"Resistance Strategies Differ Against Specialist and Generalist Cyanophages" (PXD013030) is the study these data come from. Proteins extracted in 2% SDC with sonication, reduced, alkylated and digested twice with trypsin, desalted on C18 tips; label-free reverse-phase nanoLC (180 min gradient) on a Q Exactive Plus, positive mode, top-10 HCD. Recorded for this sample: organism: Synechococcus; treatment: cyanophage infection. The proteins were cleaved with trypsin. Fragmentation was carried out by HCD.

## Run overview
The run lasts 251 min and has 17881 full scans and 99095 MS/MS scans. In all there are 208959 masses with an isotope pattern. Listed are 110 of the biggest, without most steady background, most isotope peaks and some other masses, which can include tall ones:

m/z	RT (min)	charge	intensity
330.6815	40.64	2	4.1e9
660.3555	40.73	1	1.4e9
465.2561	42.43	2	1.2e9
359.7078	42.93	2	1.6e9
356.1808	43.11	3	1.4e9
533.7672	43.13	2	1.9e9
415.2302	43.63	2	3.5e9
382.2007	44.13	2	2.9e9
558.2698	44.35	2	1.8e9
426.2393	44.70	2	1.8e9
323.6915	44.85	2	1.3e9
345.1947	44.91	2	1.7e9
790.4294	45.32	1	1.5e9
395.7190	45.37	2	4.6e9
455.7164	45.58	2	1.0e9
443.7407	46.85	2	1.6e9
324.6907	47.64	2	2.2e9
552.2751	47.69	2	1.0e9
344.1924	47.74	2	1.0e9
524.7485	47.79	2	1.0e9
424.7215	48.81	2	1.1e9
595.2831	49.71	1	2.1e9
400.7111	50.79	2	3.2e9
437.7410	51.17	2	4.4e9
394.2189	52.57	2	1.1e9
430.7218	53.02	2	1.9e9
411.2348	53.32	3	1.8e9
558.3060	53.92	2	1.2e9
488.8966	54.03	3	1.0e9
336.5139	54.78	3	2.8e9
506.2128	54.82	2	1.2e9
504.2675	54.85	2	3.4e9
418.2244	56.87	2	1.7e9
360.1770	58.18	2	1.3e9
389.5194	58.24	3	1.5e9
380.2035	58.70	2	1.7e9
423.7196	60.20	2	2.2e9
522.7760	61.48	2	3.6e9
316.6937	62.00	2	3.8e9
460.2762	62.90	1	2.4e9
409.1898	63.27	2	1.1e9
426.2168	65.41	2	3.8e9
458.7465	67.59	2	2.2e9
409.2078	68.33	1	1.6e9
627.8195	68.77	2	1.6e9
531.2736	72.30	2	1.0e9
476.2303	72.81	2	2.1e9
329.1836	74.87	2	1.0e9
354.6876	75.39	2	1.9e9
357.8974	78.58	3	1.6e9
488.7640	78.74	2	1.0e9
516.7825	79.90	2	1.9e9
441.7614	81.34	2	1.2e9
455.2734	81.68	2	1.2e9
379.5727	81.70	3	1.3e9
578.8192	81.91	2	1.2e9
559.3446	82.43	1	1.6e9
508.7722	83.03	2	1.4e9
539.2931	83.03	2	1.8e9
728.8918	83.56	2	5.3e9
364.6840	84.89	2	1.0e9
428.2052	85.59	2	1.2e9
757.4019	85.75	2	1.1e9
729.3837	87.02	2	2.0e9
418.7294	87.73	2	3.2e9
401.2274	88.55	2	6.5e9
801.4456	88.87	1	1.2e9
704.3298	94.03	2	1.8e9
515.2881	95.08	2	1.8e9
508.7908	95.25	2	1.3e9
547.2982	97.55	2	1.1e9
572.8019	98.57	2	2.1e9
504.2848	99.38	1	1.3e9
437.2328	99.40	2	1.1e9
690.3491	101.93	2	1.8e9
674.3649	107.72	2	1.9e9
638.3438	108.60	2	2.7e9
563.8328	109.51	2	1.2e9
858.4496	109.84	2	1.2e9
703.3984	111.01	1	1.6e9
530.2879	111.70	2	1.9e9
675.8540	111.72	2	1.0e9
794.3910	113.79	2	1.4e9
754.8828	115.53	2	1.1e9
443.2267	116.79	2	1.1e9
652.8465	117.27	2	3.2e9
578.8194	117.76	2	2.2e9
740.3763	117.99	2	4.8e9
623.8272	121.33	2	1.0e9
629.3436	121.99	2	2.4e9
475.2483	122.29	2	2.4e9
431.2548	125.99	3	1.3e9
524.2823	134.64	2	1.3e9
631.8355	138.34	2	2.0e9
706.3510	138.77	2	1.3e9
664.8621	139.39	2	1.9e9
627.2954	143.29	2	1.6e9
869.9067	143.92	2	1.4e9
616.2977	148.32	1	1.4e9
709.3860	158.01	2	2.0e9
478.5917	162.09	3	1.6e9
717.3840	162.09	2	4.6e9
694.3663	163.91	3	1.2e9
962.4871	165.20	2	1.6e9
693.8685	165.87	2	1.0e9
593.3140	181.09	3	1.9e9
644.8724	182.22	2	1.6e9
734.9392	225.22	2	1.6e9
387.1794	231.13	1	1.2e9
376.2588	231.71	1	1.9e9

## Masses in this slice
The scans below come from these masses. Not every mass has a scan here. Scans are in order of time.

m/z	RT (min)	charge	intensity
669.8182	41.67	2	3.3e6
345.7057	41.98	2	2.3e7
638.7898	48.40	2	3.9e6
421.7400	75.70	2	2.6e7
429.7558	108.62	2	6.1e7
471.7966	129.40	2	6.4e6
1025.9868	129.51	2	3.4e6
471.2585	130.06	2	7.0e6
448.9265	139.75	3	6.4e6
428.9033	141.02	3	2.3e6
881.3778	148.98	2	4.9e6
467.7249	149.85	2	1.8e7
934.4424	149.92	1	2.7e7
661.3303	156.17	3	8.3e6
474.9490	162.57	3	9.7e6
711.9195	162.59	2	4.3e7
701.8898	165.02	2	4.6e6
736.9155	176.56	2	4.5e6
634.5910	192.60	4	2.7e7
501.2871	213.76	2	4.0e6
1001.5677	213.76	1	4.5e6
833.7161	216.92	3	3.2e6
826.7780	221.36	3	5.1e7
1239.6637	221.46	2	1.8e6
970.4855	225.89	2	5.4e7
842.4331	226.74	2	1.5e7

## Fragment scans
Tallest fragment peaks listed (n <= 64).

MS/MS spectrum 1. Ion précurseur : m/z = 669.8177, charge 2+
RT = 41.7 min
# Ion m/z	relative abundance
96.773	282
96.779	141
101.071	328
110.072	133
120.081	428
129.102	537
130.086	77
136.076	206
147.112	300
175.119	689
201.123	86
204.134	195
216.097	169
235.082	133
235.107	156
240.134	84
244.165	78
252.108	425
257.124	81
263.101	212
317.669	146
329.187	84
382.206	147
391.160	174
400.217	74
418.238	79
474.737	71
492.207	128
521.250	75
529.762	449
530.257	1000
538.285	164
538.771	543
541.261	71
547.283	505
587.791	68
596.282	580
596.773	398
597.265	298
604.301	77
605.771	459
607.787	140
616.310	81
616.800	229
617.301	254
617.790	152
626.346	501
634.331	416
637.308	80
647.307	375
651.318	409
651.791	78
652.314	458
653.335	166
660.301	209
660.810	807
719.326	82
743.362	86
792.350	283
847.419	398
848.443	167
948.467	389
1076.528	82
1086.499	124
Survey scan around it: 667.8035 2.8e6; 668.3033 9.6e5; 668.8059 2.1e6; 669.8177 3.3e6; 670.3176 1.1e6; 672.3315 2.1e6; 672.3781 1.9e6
Peak identities: 147.112 -> y1 +K; 418.238 -> y3 +RD; 547.283 -> y4 +E; 719.326 -> y5 +D[+57.0215]; 847.419 -> y6 +K; 948.467 -> y7 +T; 474.737 -> y7++; 1076.528 -> y8 +Q; 538.771 -> y8++; 596.282 -> y9++ +D; 263.101 -> b2 +FD; 391.160 -> b3 +Q; 492.207 -> b4 +T; 792.350 -> b6 +KD[+57.0215]; 129.102 -> y1-H2O; 130.086 -> y1-NH3; 530.257 -> y4-NH3; 529.762 -> y8-H2O++; 235.107 -> a2; 660.810 -> parent-H2O++; 101.071 -> imm Q; 120.081 -> imm F
Likeliest peptide: FDQTKD[+57.0215]ERDK
Estimated probability: 60%
Also possible: FDQTK[+57.0215]DERDK (prob. 15%)
The peaks do not settle the modification site.

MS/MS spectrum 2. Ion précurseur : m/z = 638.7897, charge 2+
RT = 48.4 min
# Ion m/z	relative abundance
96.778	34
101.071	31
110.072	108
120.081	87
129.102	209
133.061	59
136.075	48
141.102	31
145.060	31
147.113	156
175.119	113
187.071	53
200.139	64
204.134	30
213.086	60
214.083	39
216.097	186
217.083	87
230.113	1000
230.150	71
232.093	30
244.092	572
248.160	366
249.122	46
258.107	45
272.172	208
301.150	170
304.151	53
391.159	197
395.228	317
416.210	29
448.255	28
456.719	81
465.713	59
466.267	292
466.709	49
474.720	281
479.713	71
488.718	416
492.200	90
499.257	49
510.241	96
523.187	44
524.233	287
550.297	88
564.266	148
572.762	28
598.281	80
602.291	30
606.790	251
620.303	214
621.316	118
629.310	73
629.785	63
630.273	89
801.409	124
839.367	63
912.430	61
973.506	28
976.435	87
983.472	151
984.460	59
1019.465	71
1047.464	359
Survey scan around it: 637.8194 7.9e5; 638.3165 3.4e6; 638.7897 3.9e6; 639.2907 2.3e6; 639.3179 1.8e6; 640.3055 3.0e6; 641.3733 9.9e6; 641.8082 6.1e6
Peak identities: 133.061 -> y1 +N; 230.113 -> y2 +P; 301.150 -> y3 +A; 839.367 -> b7; 976.435 -> b8 +H; 488.718 -> b8++; 1047.464 -> b9 +A; 524.233 -> b9++; 572.762 -> b10++ +P; 213.086 -> y2-NH3; 912.430 -> b8-CH4SO; 479.713 -> b8-H2O++; 983.472 -> b9-CH4SO; 1019.465 -> a9; 606.790 -> parent-CH4SO++; 629.785 -> parent-H2O++; 630.273 -> parent-NH3++; 110.072 -> imm H; 136.075 -> imm Y
Likeliest peptide: RAAEYM[+15.9949]THAPN
Estimated probability: 40%

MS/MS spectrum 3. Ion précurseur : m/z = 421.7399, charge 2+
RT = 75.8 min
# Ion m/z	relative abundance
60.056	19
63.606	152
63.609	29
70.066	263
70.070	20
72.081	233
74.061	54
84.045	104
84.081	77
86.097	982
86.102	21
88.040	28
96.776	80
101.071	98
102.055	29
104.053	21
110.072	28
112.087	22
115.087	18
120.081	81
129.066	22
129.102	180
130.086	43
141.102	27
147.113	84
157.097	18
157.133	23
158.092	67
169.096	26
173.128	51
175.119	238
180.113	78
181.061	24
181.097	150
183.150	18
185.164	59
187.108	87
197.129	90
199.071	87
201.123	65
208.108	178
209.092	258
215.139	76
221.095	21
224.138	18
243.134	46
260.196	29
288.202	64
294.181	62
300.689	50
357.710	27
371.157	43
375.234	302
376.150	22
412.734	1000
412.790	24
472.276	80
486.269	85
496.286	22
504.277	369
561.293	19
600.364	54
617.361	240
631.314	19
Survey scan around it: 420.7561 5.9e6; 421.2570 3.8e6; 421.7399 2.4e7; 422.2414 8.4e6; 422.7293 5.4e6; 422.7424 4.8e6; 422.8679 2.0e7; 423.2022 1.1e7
Peak identities: 175.119 -> y1 +R; 288.202 -> y2 +L; 375.234 -> y3 +S; 504.277 -> y4 +E; 617.361 -> y5 +I; 357.710 -> y6++ +P; 158.092 -> y1-NH3; 486.269 -> y4-H2O; 208.108 -> b2-H2O; 209.092 -> b2-NH3; 101.071 -> a1; 412.734 -> parent-H2O++; 173.128 -> internal-SL-CO; 201.123 -> internal-SL; 215.139 -> internal-IE-CO; 243.134 -> internal-IE; 70.066 -> imm P; 84.045 -> imm E-H2O; 86.097 -> imm L/I; 102.055 -> imm E; 112.087 -> imm R-NH3
Likeliest peptide: QPIESLR
Estimated probability: 95%

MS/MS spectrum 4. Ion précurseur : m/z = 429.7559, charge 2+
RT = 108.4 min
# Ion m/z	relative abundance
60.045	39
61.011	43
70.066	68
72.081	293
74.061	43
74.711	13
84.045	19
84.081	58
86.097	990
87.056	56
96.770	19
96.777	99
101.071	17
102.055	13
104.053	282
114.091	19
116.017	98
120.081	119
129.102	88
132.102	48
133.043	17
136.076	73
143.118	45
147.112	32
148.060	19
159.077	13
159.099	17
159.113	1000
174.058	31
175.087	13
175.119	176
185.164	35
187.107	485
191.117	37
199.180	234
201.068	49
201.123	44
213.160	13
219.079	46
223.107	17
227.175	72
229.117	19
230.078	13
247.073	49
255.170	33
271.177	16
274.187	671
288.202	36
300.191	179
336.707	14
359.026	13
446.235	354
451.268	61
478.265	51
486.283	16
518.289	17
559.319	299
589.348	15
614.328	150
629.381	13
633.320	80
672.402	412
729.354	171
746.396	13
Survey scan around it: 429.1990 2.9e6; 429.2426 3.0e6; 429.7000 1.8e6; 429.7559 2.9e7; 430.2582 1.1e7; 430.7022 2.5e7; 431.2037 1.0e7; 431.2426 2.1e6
Peak identities: 175.119 -> y1 +R; 274.187 -> y2 +V; 446.235 -> y4 +GD; 559.319 -> y5 +L; 672.402 -> y6 +L; 336.707 -> y6++; 187.107 -> b2 +SV; 300.191 -> b3 +L; 60.045 -> a1; 159.113 -> a2; 185.164 -> internal-VL-CO; 199.180 -> internal-LL-CO; 213.160 -> internal-VL; 227.175 -> internal-LL; 72.081 -> imm V; 86.097 -> imm L/I
Likeliest peptide: SVLLGDVR
Estimated probability: 90%

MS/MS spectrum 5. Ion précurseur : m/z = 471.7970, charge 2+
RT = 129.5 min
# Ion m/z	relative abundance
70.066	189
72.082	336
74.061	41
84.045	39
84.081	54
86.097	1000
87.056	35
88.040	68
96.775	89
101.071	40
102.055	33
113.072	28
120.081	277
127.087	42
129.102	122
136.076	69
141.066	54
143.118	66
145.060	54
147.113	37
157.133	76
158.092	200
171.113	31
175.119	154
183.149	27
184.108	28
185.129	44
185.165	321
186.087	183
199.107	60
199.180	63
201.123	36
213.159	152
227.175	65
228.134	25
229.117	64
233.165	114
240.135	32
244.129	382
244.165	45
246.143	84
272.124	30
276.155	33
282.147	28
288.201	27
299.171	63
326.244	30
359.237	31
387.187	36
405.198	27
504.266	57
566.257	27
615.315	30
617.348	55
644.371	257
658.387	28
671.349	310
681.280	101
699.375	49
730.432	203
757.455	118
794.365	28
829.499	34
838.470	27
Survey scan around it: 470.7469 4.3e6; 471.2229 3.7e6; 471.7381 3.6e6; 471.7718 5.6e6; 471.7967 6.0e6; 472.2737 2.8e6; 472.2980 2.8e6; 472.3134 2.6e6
Peak identities: 147.113 -> y1 +K; 276.155 -> y2 +E; 405.198 -> y3 +E; 504.266 -> y4 +V; 617.348 -> y5 +L; 730.432 -> y6 +L; 829.499 -> y7 +V; 213.159 -> b2 +IV; 326.244 -> b3 +L; 129.102 -> y1-H2O; 387.187 -> y3-H2O; 185.165 -> a2; 72.082 -> imm V; 84.045 -> imm E-H2O; 84.081 -> imm K-NH3; 86.097 -> imm L/I; 102.055 -> imm E
Likeliest peptide: IVLLVEEK
Estimated probability: 99%

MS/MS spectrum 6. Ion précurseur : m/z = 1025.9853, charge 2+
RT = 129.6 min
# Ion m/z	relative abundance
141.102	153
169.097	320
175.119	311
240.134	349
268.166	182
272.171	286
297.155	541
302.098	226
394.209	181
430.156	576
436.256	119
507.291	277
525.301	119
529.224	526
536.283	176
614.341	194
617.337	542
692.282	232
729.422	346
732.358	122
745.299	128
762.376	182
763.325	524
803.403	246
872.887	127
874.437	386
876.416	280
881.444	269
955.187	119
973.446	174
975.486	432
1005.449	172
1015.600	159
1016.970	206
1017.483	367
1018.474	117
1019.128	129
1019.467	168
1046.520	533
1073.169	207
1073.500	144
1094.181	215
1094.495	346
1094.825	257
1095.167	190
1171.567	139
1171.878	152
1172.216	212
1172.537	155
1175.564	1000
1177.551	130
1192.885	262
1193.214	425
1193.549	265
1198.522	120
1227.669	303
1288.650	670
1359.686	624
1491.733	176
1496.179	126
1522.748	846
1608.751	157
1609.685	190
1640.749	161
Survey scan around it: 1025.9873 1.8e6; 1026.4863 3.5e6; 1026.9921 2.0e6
Peak identities: 175.119 -> y1 +R; 617.337 -> y5; 732.358 -> y6 +D; 803.403 -> y7 +A; 874.437 -> y8 +A; 975.486 -> y9 +T; 1046.520 -> y10 +A; 1175.564 -> y11 +E; 1288.650 -> y12 +I; 1359.686 -> y13 +A; 1522.748 -> y14 +Y; 302.098 -> b3 +DGE; 430.156 -> b4 +Q; 529.224 -> b5 +V; 692.282 -> b6 +Y; 763.325 -> b7 +A; 876.416 -> b8 +I; 1005.449 -> b9 +E; 1017.483 -> parent-NH3++
Likeliest peptide: DGEQVYAIEATAADGEQKR
Estimated probability: 99%

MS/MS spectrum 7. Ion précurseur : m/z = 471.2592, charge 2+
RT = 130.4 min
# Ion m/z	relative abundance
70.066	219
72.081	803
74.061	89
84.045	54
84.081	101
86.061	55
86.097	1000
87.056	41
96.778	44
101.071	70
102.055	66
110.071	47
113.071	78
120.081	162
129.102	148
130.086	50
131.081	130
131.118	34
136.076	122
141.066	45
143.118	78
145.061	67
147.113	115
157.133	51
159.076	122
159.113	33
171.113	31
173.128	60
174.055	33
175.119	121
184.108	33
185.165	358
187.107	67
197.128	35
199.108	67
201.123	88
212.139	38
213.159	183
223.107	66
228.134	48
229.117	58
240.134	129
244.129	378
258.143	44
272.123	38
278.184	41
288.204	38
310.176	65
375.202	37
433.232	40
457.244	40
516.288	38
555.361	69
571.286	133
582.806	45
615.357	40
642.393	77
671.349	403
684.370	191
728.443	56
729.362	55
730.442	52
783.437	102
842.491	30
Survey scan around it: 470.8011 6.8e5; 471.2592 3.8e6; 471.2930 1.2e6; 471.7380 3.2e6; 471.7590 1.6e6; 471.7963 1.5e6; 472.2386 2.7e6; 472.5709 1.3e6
Peak identities: 147.113 -> y1 +K; 310.176 -> y2 +Y; 457.244 -> y3 +F; 571.286 -> y4 +N; 684.370 -> y5 +L; 783.437 -> y6 +V; 159.076 -> b2 +GT; 258.143 -> b3 +V; 129.102 -> y1-H2O; 130.086 -> y1-NH3; 141.066 -> b2-H2O; 240.134 -> b3-H2O; 131.081 -> a2; 173.128 -> internal-TV-CO; 185.165 -> internal-VL-CO; 201.123 -> internal-TV; 213.159 -> internal-VL; 228.134 -> internal-LN; 375.202 -> internal-LNF; 72.081 -> imm V; 74.061 -> imm T; 84.081 -> imm K-NH3; 86.097 -> imm L/I; 87.056 -> imm N; 120.081 -> imm F; 136.076 -> imm Y
Likeliest peptide: GTVLNFYK
Estimated probability: 99%

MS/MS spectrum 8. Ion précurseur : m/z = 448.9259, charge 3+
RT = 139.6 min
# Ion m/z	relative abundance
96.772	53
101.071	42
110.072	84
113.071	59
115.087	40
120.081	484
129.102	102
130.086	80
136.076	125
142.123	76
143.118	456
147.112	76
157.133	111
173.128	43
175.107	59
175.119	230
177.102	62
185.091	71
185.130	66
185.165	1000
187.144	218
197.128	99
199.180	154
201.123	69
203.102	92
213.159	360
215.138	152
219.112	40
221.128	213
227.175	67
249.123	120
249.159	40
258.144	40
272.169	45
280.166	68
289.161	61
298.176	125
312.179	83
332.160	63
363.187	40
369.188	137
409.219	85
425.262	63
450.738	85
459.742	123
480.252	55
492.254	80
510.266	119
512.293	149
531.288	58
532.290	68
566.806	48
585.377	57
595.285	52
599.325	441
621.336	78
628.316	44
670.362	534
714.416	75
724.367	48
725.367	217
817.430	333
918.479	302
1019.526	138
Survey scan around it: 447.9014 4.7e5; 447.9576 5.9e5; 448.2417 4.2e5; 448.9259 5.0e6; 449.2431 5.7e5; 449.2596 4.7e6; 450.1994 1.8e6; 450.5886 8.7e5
Peak identities: 175.119 -> y1 +R; 312.179 -> y2 +H; 425.262 -> y3 +I; 512.293 -> y4 +S; 599.325 -> y5 +S; 670.362 -> y6 +A; 817.430 -> y7 +F; 409.219 -> y7++; 918.479 -> y8 +T; 459.742 -> y8++; 1019.526 -> y9 +T; 510.266 -> y9++; 566.806 -> y10++ +I; 213.159 -> b2 +VI; 450.738 -> y8-H2O++; 185.165 -> a2; 173.128 -> internal-SI-CO; 175.107 -> internal-TT-CO; 185.091 -> internal-TT-H2O; 187.144 -> internal-IT-CO; 197.128 -> internal-IT-H2O; 199.180 -> internal-II-CO; 201.123 -> internal-SI; 203.102 -> internal-TT; 215.138 -> internal-IT; 219.112 -> internal-FA; 221.128 -> internal-TF-CO; 227.175 -> internal-II; 249.123 -> internal-TF; 110.072 -> imm H; 120.081 -> imm F
Likeliest peptide: VIITTFASSIHR
Estimated probability: 99%

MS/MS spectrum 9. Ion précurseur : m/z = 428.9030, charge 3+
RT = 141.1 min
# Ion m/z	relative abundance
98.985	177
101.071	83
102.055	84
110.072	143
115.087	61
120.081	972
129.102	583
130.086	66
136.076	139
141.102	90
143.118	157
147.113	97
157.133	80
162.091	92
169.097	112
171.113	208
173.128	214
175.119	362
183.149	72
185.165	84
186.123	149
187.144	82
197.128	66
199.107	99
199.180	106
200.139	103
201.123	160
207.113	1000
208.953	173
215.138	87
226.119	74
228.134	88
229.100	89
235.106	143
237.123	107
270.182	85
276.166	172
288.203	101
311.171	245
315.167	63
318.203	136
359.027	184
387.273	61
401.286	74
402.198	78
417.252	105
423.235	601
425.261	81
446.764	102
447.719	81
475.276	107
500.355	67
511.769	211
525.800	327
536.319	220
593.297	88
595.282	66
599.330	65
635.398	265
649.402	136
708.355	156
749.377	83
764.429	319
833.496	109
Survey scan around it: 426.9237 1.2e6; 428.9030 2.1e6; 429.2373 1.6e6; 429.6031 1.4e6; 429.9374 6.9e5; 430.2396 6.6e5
Peak identities: 175.119 -> y1 +R; 276.166 -> y2 +T; 423.235 -> y3 +F; 536.319 -> y4 +L; 649.402 -> y5 +L; 764.429 -> y6 +D; 446.764 -> y7++ +K; 475.276 -> y8++ +G; 525.800 -> y9++ +T; 599.330 -> y10++ +F; 235.106 -> b2 +SF; 749.377 -> b7; 207.113 -> a2; 186.123 -> internal-GK; 402.198 -> internal-TGKD; 120.081 -> imm F
Likeliest peptide: SFTGKDLLFTR
Estimated probability: 99%

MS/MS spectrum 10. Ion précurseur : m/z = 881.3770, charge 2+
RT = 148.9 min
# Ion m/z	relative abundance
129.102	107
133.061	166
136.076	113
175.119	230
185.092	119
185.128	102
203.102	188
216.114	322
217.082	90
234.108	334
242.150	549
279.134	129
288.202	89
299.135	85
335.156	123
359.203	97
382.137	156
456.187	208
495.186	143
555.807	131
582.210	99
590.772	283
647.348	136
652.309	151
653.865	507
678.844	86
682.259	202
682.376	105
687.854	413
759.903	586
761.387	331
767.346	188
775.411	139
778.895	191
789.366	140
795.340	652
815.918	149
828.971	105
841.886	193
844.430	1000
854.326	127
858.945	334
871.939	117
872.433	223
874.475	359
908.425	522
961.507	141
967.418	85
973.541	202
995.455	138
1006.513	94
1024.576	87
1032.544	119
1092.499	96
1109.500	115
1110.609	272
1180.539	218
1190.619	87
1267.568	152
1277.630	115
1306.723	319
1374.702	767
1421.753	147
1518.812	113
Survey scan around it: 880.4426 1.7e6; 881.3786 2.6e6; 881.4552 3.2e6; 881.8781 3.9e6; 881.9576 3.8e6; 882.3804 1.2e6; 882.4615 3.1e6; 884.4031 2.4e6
Peak identities: 133.061 -> y1 +N; 234.108 -> y2 +T; 335.156 -> y3 +T; 495.186 -> y4 +C[+57.0215]; 854.326 -> y8; 967.418 -> y9 +L; 382.137 -> b3 +HED; 682.259 -> b5 +WN; 795.340 -> b6 +I; 908.425 -> b7 +L; 995.455 -> b8 +S; 1109.500 -> b9 +N; 1180.539 -> b10 +A; 590.772 -> b10++; 1267.568 -> b11 +S; 217.082 -> y2-NH3; 767.346 -> a6
Likeliest peptide: HEDWNILSNASC[+57.0215]TTN
Estimated probability: 99%

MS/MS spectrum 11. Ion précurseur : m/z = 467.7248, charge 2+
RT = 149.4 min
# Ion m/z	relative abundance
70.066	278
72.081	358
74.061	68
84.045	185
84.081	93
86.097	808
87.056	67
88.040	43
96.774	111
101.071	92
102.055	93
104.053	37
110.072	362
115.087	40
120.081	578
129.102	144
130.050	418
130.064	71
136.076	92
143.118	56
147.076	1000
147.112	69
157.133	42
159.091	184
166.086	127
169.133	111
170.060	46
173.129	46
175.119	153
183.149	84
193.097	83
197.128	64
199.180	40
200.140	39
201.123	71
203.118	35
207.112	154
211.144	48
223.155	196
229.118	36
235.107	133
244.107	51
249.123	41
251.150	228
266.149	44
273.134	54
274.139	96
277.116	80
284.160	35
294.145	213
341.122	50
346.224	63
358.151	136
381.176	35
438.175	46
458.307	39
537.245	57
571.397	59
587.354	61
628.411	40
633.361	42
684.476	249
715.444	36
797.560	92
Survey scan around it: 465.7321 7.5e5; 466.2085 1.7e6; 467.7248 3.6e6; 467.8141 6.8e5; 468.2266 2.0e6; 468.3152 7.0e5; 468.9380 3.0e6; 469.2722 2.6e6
Peak identities: 147.076 -> y1 +Q; 294.145 -> y2 +F; 381.176 -> y3 +S; 244.107 -> b2 +WG; 358.151 -> b3 +N; 130.050 -> y1-NH3; 277.116 -> y2-NH3; 341.122 -> b3-NH3; 438.175 -> b4-NH3; 537.245 -> b5-NH3; 169.133 -> internal-PV-CO; 197.128 -> internal-PV; 207.112 -> internal-SF-CO; 235.107 -> internal-SF; 266.149 -> internal-PVS-H2O; 284.160 -> internal-PVS; 70.066 -> imm P; 72.081 -> imm V; 84.045 -> imm Q-NH3; 87.056 -> imm N; 101.071 -> imm Q; 120.081 -> imm F; 159.091 -> imm W
Likeliest peptide: WGNPVSFQ
Estimated probability: 95%

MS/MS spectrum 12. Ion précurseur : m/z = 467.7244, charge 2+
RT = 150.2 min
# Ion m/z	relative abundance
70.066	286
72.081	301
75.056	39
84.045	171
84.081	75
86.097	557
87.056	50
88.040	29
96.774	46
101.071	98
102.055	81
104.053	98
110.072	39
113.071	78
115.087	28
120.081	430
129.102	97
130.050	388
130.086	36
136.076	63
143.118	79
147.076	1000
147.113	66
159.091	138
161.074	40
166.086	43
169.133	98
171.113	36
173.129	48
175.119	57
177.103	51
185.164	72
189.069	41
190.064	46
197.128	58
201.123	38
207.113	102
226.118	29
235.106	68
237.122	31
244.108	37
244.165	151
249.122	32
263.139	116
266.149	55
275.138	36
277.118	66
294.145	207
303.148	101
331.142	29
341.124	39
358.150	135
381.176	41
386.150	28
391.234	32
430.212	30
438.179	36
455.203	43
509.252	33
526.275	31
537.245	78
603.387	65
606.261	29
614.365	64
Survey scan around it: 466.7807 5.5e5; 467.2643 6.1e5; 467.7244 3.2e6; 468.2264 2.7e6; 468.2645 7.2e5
The same precursor as scan 11. Recurring here: scan 11's b2, b3, y1, y2 and y3.
Peak identities: 147.076 -> y1 +Q; 294.145 -> y2 +F; 381.176 -> y3 +S; 244.108 -> b2 +WG; 358.150 -> b3 +N; 455.203 -> b4 +P; 130.050 -> y1-NH3; 277.118 -> y2-NH3; 341.124 -> b3-NH3; 438.179 -> b4-NH3; 537.245 -> b5-NH3; 169.133 -> internal-PV-CO; 197.128 -> internal-PV; 207.113 -> internal-SF-CO; 235.106 -> internal-SF; 70.066 -> imm P; 72.081 -> imm V; 84.045 -> imm Q-NH3; 87.056 -> imm N; 101.071 -> imm Q; 120.081 -> imm F; 159.091 -> imm W
Likeliest peptide: WGNPVSFQ
Estimated probability: 99%

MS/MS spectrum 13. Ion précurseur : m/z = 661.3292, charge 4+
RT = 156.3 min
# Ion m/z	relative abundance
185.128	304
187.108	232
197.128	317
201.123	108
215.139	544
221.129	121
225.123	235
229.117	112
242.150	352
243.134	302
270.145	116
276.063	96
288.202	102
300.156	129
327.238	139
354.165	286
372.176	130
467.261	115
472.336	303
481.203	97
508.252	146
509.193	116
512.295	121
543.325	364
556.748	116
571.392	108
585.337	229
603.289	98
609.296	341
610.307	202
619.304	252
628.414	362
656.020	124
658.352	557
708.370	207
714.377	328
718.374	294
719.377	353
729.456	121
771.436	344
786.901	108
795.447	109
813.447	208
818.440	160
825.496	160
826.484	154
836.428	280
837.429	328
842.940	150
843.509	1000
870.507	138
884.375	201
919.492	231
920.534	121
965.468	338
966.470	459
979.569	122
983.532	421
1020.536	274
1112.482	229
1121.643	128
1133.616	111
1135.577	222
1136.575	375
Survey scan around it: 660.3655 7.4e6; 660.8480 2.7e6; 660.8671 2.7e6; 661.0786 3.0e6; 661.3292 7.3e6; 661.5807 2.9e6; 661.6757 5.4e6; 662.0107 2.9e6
Peak identities: no ion series assigned
Likeliest peptide: not identified

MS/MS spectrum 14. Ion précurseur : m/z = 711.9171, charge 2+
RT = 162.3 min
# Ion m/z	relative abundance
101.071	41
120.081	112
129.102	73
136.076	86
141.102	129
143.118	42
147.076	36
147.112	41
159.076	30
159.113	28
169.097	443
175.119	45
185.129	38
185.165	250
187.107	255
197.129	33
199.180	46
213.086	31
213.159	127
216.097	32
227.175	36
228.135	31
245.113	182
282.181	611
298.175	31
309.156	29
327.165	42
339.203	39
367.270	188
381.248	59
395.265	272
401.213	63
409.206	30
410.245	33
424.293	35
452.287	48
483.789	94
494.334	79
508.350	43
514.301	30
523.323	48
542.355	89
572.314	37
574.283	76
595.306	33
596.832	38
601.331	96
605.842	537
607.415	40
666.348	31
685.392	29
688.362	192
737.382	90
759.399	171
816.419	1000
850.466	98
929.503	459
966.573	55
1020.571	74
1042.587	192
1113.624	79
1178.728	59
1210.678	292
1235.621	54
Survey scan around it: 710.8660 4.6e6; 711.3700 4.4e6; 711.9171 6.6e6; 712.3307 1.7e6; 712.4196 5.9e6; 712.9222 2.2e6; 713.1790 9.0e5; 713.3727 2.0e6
Peak identities: 245.113 -> y2 +PE; 401.213 -> y3 +R; 514.301 -> y4 +L; 601.331 -> y5 +S; 688.362 -> y6 +S; 759.399 -> y7 +A; 816.419 -> y8 +G; 929.503 -> y9 +I; 1042.587 -> y10 +L; 1113.624 -> y11 +A; 1210.678 -> y12 +P; 605.842 -> y12++; 213.159 -> b2 +IV; 381.248 -> b4 +PA; 494.334 -> b5 +L; 607.415 -> b6 +I; 1178.728 -> b12; 596.832 -> y12-H2O++; 185.165 -> a2; 141.102 -> internal-PA-CO; 159.076 -> internal-AS; 169.097 -> internal-PA; 185.129 -> internal-AL; 197.129 -> internal-VP; 199.180 -> internal-LI-CO; 216.097 -> internal-GAS; 227.175 -> internal-LI; 282.181 -> internal-PAL; 395.265 -> internal-PALI; 452.287 -> internal-PALIG; 523.323 -> internal-PALIGA
Likeliest peptide: IVPALIGASSLRPE
Estimated probability: 99%

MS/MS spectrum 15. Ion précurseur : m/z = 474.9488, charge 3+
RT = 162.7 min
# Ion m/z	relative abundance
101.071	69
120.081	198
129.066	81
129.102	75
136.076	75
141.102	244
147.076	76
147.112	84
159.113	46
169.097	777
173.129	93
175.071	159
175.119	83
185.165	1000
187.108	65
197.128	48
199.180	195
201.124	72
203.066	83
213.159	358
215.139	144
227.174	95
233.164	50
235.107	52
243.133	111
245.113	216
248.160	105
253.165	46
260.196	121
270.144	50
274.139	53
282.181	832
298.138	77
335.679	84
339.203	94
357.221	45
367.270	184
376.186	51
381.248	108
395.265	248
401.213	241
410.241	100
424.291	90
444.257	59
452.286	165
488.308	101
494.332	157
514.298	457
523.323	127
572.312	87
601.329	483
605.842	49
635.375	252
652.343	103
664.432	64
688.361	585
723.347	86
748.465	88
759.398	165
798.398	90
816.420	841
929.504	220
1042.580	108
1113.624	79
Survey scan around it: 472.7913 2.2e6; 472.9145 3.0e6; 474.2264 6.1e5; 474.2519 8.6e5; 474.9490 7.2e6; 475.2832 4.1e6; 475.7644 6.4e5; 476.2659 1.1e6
The same neutral mass as scan 14, at another charge and at about the same time. Shared peaks include scan 14's y5, y6, y7, y8, y9, y10, y11 and y12++.
Peak identities: 245.113 -> y2 +PE; 401.213 -> y3 +R; 514.298 -> y4 +L; 601.329 -> y5 +S; 688.361 -> y6 +S; 759.398 -> y7 +A; 816.420 -> y8 +G; 929.504 -> y9 +I; 1042.580 -> y10 +L; 1113.624 -> y11 +A; 605.842 -> y12++ +P; 213.159 -> b2 +IV; 381.248 -> b4 +PA; 494.332 -> b5 +L; 664.432 -> b7 +IG; 335.679 -> y6-H2O++; 185.165 -> a2; 101.071 -> internal-GA-CO; 129.066 -> internal-GA; 141.102 -> internal-PA-CO; 147.076 -> internal-SS-CO; 169.097 -> internal-PA; 173.129 -> internal-SL-CO; 175.071 -> internal-SS; 197.128 -> internal-VP; 199.180 -> internal-LI-CO; 201.124 -> internal-SL; 227.174 -> internal-LI; 282.181 -> internal-PAL; 357.221 -> internal-SLR; 395.265 -> internal-PALI; 444.257 -> internal-SSLR; 452.286 -> internal-PALIG; 523.323 -> internal-PALIGA
Likeliest peptide: IVPALIGASSLRPE
Estimated probability: 99%

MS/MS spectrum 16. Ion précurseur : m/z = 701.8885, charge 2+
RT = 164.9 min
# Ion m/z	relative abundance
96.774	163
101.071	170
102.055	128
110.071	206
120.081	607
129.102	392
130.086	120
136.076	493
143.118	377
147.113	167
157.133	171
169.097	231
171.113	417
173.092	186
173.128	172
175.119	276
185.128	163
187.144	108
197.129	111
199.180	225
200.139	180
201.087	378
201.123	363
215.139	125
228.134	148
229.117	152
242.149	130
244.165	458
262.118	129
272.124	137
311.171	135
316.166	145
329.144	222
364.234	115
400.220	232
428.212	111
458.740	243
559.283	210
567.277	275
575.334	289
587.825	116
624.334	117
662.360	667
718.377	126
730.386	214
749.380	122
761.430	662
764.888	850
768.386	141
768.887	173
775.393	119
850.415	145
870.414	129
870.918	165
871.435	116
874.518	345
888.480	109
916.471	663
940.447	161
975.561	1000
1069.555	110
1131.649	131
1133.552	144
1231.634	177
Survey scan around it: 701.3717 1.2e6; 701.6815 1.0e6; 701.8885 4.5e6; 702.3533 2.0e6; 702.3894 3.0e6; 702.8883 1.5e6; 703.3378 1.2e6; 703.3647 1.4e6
Peak identities: 175.119 -> y1 +R; 575.334 -> y5; 662.360 -> y6 +S; 761.430 -> y7 +V; 874.518 -> y8 +L; 975.561 -> y9 +T; 1131.649 -> y11 +GV; 201.087 -> b2 +AE; 272.124 -> b3 +A; 329.144 -> b4 +G; 428.212 -> b5 +V; 624.334 -> b7-H2O; 173.092 -> a2; 400.220 -> a5; 228.134 -> internal-AGV; 102.055 -> imm E; 120.081 -> imm F
Likeliest peptide: AEAGVTLVSPFVGR
Estimated probability: 99%

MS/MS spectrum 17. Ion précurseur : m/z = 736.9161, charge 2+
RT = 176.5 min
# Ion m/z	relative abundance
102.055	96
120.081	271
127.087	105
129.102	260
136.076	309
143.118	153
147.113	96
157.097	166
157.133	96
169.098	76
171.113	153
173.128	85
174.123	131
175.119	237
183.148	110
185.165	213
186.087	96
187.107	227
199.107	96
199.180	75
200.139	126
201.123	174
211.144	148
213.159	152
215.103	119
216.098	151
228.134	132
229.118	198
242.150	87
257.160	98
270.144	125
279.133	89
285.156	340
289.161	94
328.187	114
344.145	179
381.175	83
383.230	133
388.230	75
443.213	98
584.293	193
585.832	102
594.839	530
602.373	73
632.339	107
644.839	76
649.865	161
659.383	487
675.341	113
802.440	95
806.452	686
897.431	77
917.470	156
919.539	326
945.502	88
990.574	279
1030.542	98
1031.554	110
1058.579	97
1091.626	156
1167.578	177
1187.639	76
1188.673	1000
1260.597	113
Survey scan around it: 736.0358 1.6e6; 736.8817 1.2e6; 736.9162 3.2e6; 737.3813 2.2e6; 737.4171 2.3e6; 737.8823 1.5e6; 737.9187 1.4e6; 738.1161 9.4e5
Peak identities: 175.119 -> y1 +R; 289.161 -> y2 +N; 388.230 -> y3 +V; 659.383 -> y6 +GTL; 806.452 -> y7 +F; 919.539 -> y8 +L; 990.574 -> y9 +A; 1091.626 -> y10 +T; 1188.673 -> y11 +P; 594.839 -> y11++; 157.097 -> b2 +VG; 285.156 -> b3 +Q; 585.832 -> y11-H2O++; 649.865 -> y12-H2O++; 129.102 -> a2; 257.160 -> a3; 171.113 -> internal-PT-CO; 185.165 -> internal-LV-CO; 186.087 -> internal-GQ; 199.107 -> internal-PT; 213.159 -> internal-LV; 270.144 -> internal-PTA; 383.230 -> internal-PTAL; 120.081 -> imm F
Likeliest peptide: VGQPTALFGTLVNR
Estimated probability: 99%

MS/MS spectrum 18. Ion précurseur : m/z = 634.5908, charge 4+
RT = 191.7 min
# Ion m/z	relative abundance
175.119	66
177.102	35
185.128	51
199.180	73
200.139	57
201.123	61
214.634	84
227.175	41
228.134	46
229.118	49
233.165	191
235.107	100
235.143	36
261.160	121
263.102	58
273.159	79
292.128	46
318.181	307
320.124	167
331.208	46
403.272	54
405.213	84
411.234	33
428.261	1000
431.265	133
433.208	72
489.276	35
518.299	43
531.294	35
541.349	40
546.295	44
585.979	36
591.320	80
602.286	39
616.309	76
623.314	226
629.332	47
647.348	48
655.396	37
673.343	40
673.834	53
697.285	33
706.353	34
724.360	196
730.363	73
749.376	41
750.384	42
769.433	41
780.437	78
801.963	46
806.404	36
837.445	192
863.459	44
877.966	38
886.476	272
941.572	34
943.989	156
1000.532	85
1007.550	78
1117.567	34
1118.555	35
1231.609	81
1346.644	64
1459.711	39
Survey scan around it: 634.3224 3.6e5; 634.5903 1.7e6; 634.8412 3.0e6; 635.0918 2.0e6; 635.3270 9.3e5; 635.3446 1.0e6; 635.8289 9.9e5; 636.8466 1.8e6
Peak identities: 175.119 -> y1 +R; 331.208 -> y3 +VG; 428.261 -> y4 +P; 214.634 -> y4++; 541.349 -> y5 +L; 769.433 -> y7 +NN; 318.181 -> b3 +GLF; 431.265 -> b4 +I; 411.234 -> y4-NH3; 403.272 -> a4
Likeliest peptide: GLFIIDPDGVIMH[+57.0215]STINNLPVGR
Estimated probability: 15%
Also possible: GLFIIDPDGVIM[+57.0215]HSTINNLPVGR (prob. 10%); GLFIIDPD[+57.0215]GVIMHSTINNLPVGR (prob. 5%); GLFIID[+57.0215]PDGVIMHSTINNLPVGR (prob. 5%)
The peaks do not settle the modification site.

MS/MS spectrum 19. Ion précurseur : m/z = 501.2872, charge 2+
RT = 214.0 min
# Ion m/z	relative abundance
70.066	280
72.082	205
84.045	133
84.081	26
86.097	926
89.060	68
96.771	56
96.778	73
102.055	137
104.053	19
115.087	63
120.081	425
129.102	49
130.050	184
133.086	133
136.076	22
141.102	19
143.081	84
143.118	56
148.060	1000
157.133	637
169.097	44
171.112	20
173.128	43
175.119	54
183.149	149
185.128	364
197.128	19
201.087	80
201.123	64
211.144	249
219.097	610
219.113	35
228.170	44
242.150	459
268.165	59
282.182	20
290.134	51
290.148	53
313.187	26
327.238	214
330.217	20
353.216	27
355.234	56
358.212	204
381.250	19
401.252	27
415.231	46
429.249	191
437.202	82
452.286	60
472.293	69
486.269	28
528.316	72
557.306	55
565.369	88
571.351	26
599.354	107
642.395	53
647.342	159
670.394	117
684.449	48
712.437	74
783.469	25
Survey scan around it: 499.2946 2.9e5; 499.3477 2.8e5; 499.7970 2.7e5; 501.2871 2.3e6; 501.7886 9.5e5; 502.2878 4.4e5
Peak identities: 148.060 -> y1 +E; 219.097 -> y2 +A; 290.134 -> y3 +A; 437.202 -> y4 +F; 647.342 -> y6 +PL; 185.128 -> b2 +AI; 242.150 -> b3 +G; 355.234 -> b4 +L; 452.286 -> b5 +P; 565.369 -> b6 +L; 712.437 -> b7 +F; 783.469 -> b8 +A; 130.050 -> y1-H2O; 201.087 -> y2-H2O; 157.133 -> a2; 327.238 -> a4; 115.087 -> internal-AA-CO; 143.081 -> internal-AA; 143.118 -> internal-IG-CO; 171.112 -> internal-IG; 183.149 -> internal-LP-CO; 211.144 -> internal-LP; 219.113 -> internal-FA; 268.165 -> internal-GLP; 290.148 -> internal-FAA; 358.212 -> internal-PLF; 381.250 -> internal-IGLP; 429.249 -> internal-PLFA; 70.066 -> imm P; 84.045 -> imm E-H2O; 86.097 -> imm L/I; 102.055 -> imm E; 120.081 -> imm F
Likeliest peptide: AIGLPLFAAE
Estimated probability: 99%

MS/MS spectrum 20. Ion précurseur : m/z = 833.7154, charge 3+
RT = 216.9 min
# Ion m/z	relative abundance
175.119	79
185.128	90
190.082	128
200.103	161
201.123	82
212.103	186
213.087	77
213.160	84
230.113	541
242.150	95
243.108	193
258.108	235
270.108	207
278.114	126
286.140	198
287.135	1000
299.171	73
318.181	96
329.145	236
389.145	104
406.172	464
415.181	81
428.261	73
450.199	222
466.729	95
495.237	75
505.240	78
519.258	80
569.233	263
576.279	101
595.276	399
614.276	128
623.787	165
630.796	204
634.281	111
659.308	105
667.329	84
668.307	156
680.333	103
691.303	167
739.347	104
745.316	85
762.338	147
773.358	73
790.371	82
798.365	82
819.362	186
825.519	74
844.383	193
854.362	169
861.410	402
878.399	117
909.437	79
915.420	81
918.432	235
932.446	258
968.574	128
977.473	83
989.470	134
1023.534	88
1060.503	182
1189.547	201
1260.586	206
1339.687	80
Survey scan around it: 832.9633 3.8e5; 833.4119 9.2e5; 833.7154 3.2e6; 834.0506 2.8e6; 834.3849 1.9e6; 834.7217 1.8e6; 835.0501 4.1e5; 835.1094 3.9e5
Peak identities: 190.082 -> y2 +NG; 287.135 -> y3 +P; 450.199 -> y4 +Y; 185.128 -> b2 +LA; 242.150 -> b3 +G; 519.258 -> b5 +NY; 634.281 -> b6 +D; 762.338 -> b7 +Q; 861.410 -> b8 +V; 932.446 -> b9 +A; 1060.503 -> b10 +Q; 1189.547 -> b11 +E; 1260.586 -> b12 +A; 270.108 -> y3-NH3; 745.316 -> b7-NH3; 844.383 -> b8-NH3; 915.420 -> b9-NH3; 243.108 -> internal-AGN; 286.140 -> internal-AVD; 299.171 -> internal-QVA; 329.145 -> internal-AQE; 406.172 -> internal-YNQ; 415.181 -> internal-EAVD; 505.240 -> internal-VYNQ; 569.233 -> internal-YNQY
Likeliest peptide: LAGNYDQVAQEAVDAVYNQYPNG
Estimated probability: 99%

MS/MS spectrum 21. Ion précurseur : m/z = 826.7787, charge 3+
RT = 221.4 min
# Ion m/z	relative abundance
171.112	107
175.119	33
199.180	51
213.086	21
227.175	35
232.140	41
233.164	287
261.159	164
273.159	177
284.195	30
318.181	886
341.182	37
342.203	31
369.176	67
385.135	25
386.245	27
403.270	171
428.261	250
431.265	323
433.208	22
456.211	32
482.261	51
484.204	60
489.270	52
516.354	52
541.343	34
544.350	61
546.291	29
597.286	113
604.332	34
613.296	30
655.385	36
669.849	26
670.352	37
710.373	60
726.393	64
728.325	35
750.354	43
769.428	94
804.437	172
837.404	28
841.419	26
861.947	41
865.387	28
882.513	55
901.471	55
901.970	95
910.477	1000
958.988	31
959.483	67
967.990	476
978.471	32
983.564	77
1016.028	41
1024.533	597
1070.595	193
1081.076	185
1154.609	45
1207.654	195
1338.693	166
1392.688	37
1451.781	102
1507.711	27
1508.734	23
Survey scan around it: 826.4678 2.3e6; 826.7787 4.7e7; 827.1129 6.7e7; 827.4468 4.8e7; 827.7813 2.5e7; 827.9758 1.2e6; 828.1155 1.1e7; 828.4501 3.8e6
Peak identities: 175.119 -> y1 +R; 232.140 -> y2 +G; 428.261 -> y4 +PV; 541.343 -> y5 +L; 655.385 -> y6 +N; 769.428 -> y7 +N; 882.513 -> y8 +I; 983.564 -> y9 +T; 1070.595 -> y10 +S; 1207.654 -> y11 +H; 604.332 -> y11++; 1338.693 -> y12 +M; 669.849 -> y12++; 1451.781 -> y13 +I; 726.393 -> y13++; 804.437 -> y15++ +GV; 861.947 -> y16++ +D; 910.477 -> y17++ +P; 967.990 -> y18++ +D; 1024.533 -> y19++ +I; 1081.076 -> y20++ +I; 1154.609 -> y21++ +F; 171.112 -> b2 +GL; 318.181 -> b3 +F; 431.265 -> b4 +I; 544.350 -> b5 +I; 901.471 -> y17-H2O++; 901.970 -> y17-NH3++; 958.988 -> y18-H2O++; 959.483 -> y18-NH3++; 1016.028 -> y19-NH3++; 403.270 -> a4; 516.354 -> a5; 199.180 -> internal-II-CO; 213.086 -> internal-DP; 227.175 -> internal-II; 233.164 -> internal-LF-CO; 261.159 -> internal-LF; 342.203 -> internal-IID; 369.176 -> internal-PDGV; 385.135 -> internal-DPDG; 482.261 -> internal-PDGVI; 489.270 -> internal-FIID; 670.352 -> y12++ isotope
Likeliest peptide: GLFIIDPDGVIMHSTINNLPVGR
Estimated probability: 99%

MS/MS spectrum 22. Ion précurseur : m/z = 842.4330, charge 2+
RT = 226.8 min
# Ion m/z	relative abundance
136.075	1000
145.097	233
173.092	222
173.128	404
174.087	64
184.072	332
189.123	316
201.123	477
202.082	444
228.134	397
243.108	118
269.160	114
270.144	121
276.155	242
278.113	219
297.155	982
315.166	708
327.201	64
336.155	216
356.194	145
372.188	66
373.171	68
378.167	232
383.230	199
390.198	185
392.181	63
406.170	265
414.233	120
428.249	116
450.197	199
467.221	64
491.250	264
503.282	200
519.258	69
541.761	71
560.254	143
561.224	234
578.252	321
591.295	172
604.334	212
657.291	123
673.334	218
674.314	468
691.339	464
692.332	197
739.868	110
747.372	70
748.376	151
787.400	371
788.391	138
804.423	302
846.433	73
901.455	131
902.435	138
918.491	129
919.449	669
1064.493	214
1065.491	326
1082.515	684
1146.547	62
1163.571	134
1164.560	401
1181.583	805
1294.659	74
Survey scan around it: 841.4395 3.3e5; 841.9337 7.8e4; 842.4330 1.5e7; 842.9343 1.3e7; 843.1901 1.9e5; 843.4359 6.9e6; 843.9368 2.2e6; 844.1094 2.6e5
Peak identities: 189.123 -> y2 +LG; 276.155 -> y3 +S; 390.198 -> y4 +N; 503.282 -> y5 +I; 173.092 -> b2 +TA; 336.155 -> b3 +Y; 450.197 -> b4 +N; 578.252 -> b5 +Q; 691.339 -> b6 +L; 804.423 -> b7 +L; 919.449 -> b8 +D; 1082.515 -> b9 +Y; 1181.583 -> b10 +V; 1294.659 -> b11 +I; 372.188 -> y4-H2O; 373.171 -> y4-NH3; 561.224 -> b5-NH3; 673.334 -> b6-H2O; 674.314 -> b6-NH3; 787.400 -> b7-NH3; 1064.493 -> b9-H2O; 1065.491 -> b9-NH3; 1163.571 -> b10-H2O; 1164.560 -> b10-NH3; 145.097 -> a2; 173.128 -> internal-SL-CO; 174.087 -> internal-NS-CO; 184.072 -> internal-NS-H2O; 201.123 -> internal-SL; 202.082 -> internal-NS; 228.134 -> internal-IN; 243.108 -> internal-NQ; 278.113 -> internal-YN; 297.155 -> internal-INS-H2O; 315.166 -> internal-INS; 327.201 -> internal-VIN; 356.194 -> internal-NQL; 378.167 -> internal-DYV; 392.181 -> internal-LDY; 406.170 -> internal-YNQ; 414.233 -> internal-VINS; 428.249 -> internal-INSL; 491.250 -> internal-LDYV; 519.258 -> internal-YNQL; 136.075 -> imm Y
Likeliest peptide: TAYNQLLDYVINSLG
Estimated probability: 99%

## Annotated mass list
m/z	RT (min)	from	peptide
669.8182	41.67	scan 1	FDQTKD[+57.0215]ERDK (uncertain)
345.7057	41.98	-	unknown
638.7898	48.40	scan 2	RAAEYM[+15.9949]THAPN (only a guess)
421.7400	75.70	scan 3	QPIESLR
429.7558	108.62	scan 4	SVLLGDVR
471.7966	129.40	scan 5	IVLLVEEK
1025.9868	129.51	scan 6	DGEQVYAIEATAADGEQKR
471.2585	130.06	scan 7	GTVLNFYK
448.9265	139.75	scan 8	VIITTFASSIHR
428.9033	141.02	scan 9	SFTGKDLLFTR
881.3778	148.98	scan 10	HEDWNILSNASC[+57.0215]TTN
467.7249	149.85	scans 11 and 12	WGNPVSFQ
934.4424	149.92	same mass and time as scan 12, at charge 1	WGNPVSFQ
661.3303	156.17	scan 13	unknown
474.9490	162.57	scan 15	IVPALIGASSLRPE
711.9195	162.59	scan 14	IVPALIGASSLRPE
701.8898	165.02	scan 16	AEAGVTLVSPFVGR
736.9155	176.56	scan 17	VGQPTALFGTLVNR
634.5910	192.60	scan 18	GLFIIDPDGVIMH[+57.0215]STINNLPVGR (only a guess)
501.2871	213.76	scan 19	AIGLPLFAAE
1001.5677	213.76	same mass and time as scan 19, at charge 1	AIGLPLFAAE
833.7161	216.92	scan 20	LAGNYDQVAQEAVDAVYNQYPNG
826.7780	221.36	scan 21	GLFIIDPDGVIMHSTINNLPVGR
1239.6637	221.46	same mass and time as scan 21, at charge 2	GLFIIDPDGVIMHSTINNLPVGR
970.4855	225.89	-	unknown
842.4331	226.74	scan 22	TAYNQLLDYVINSLG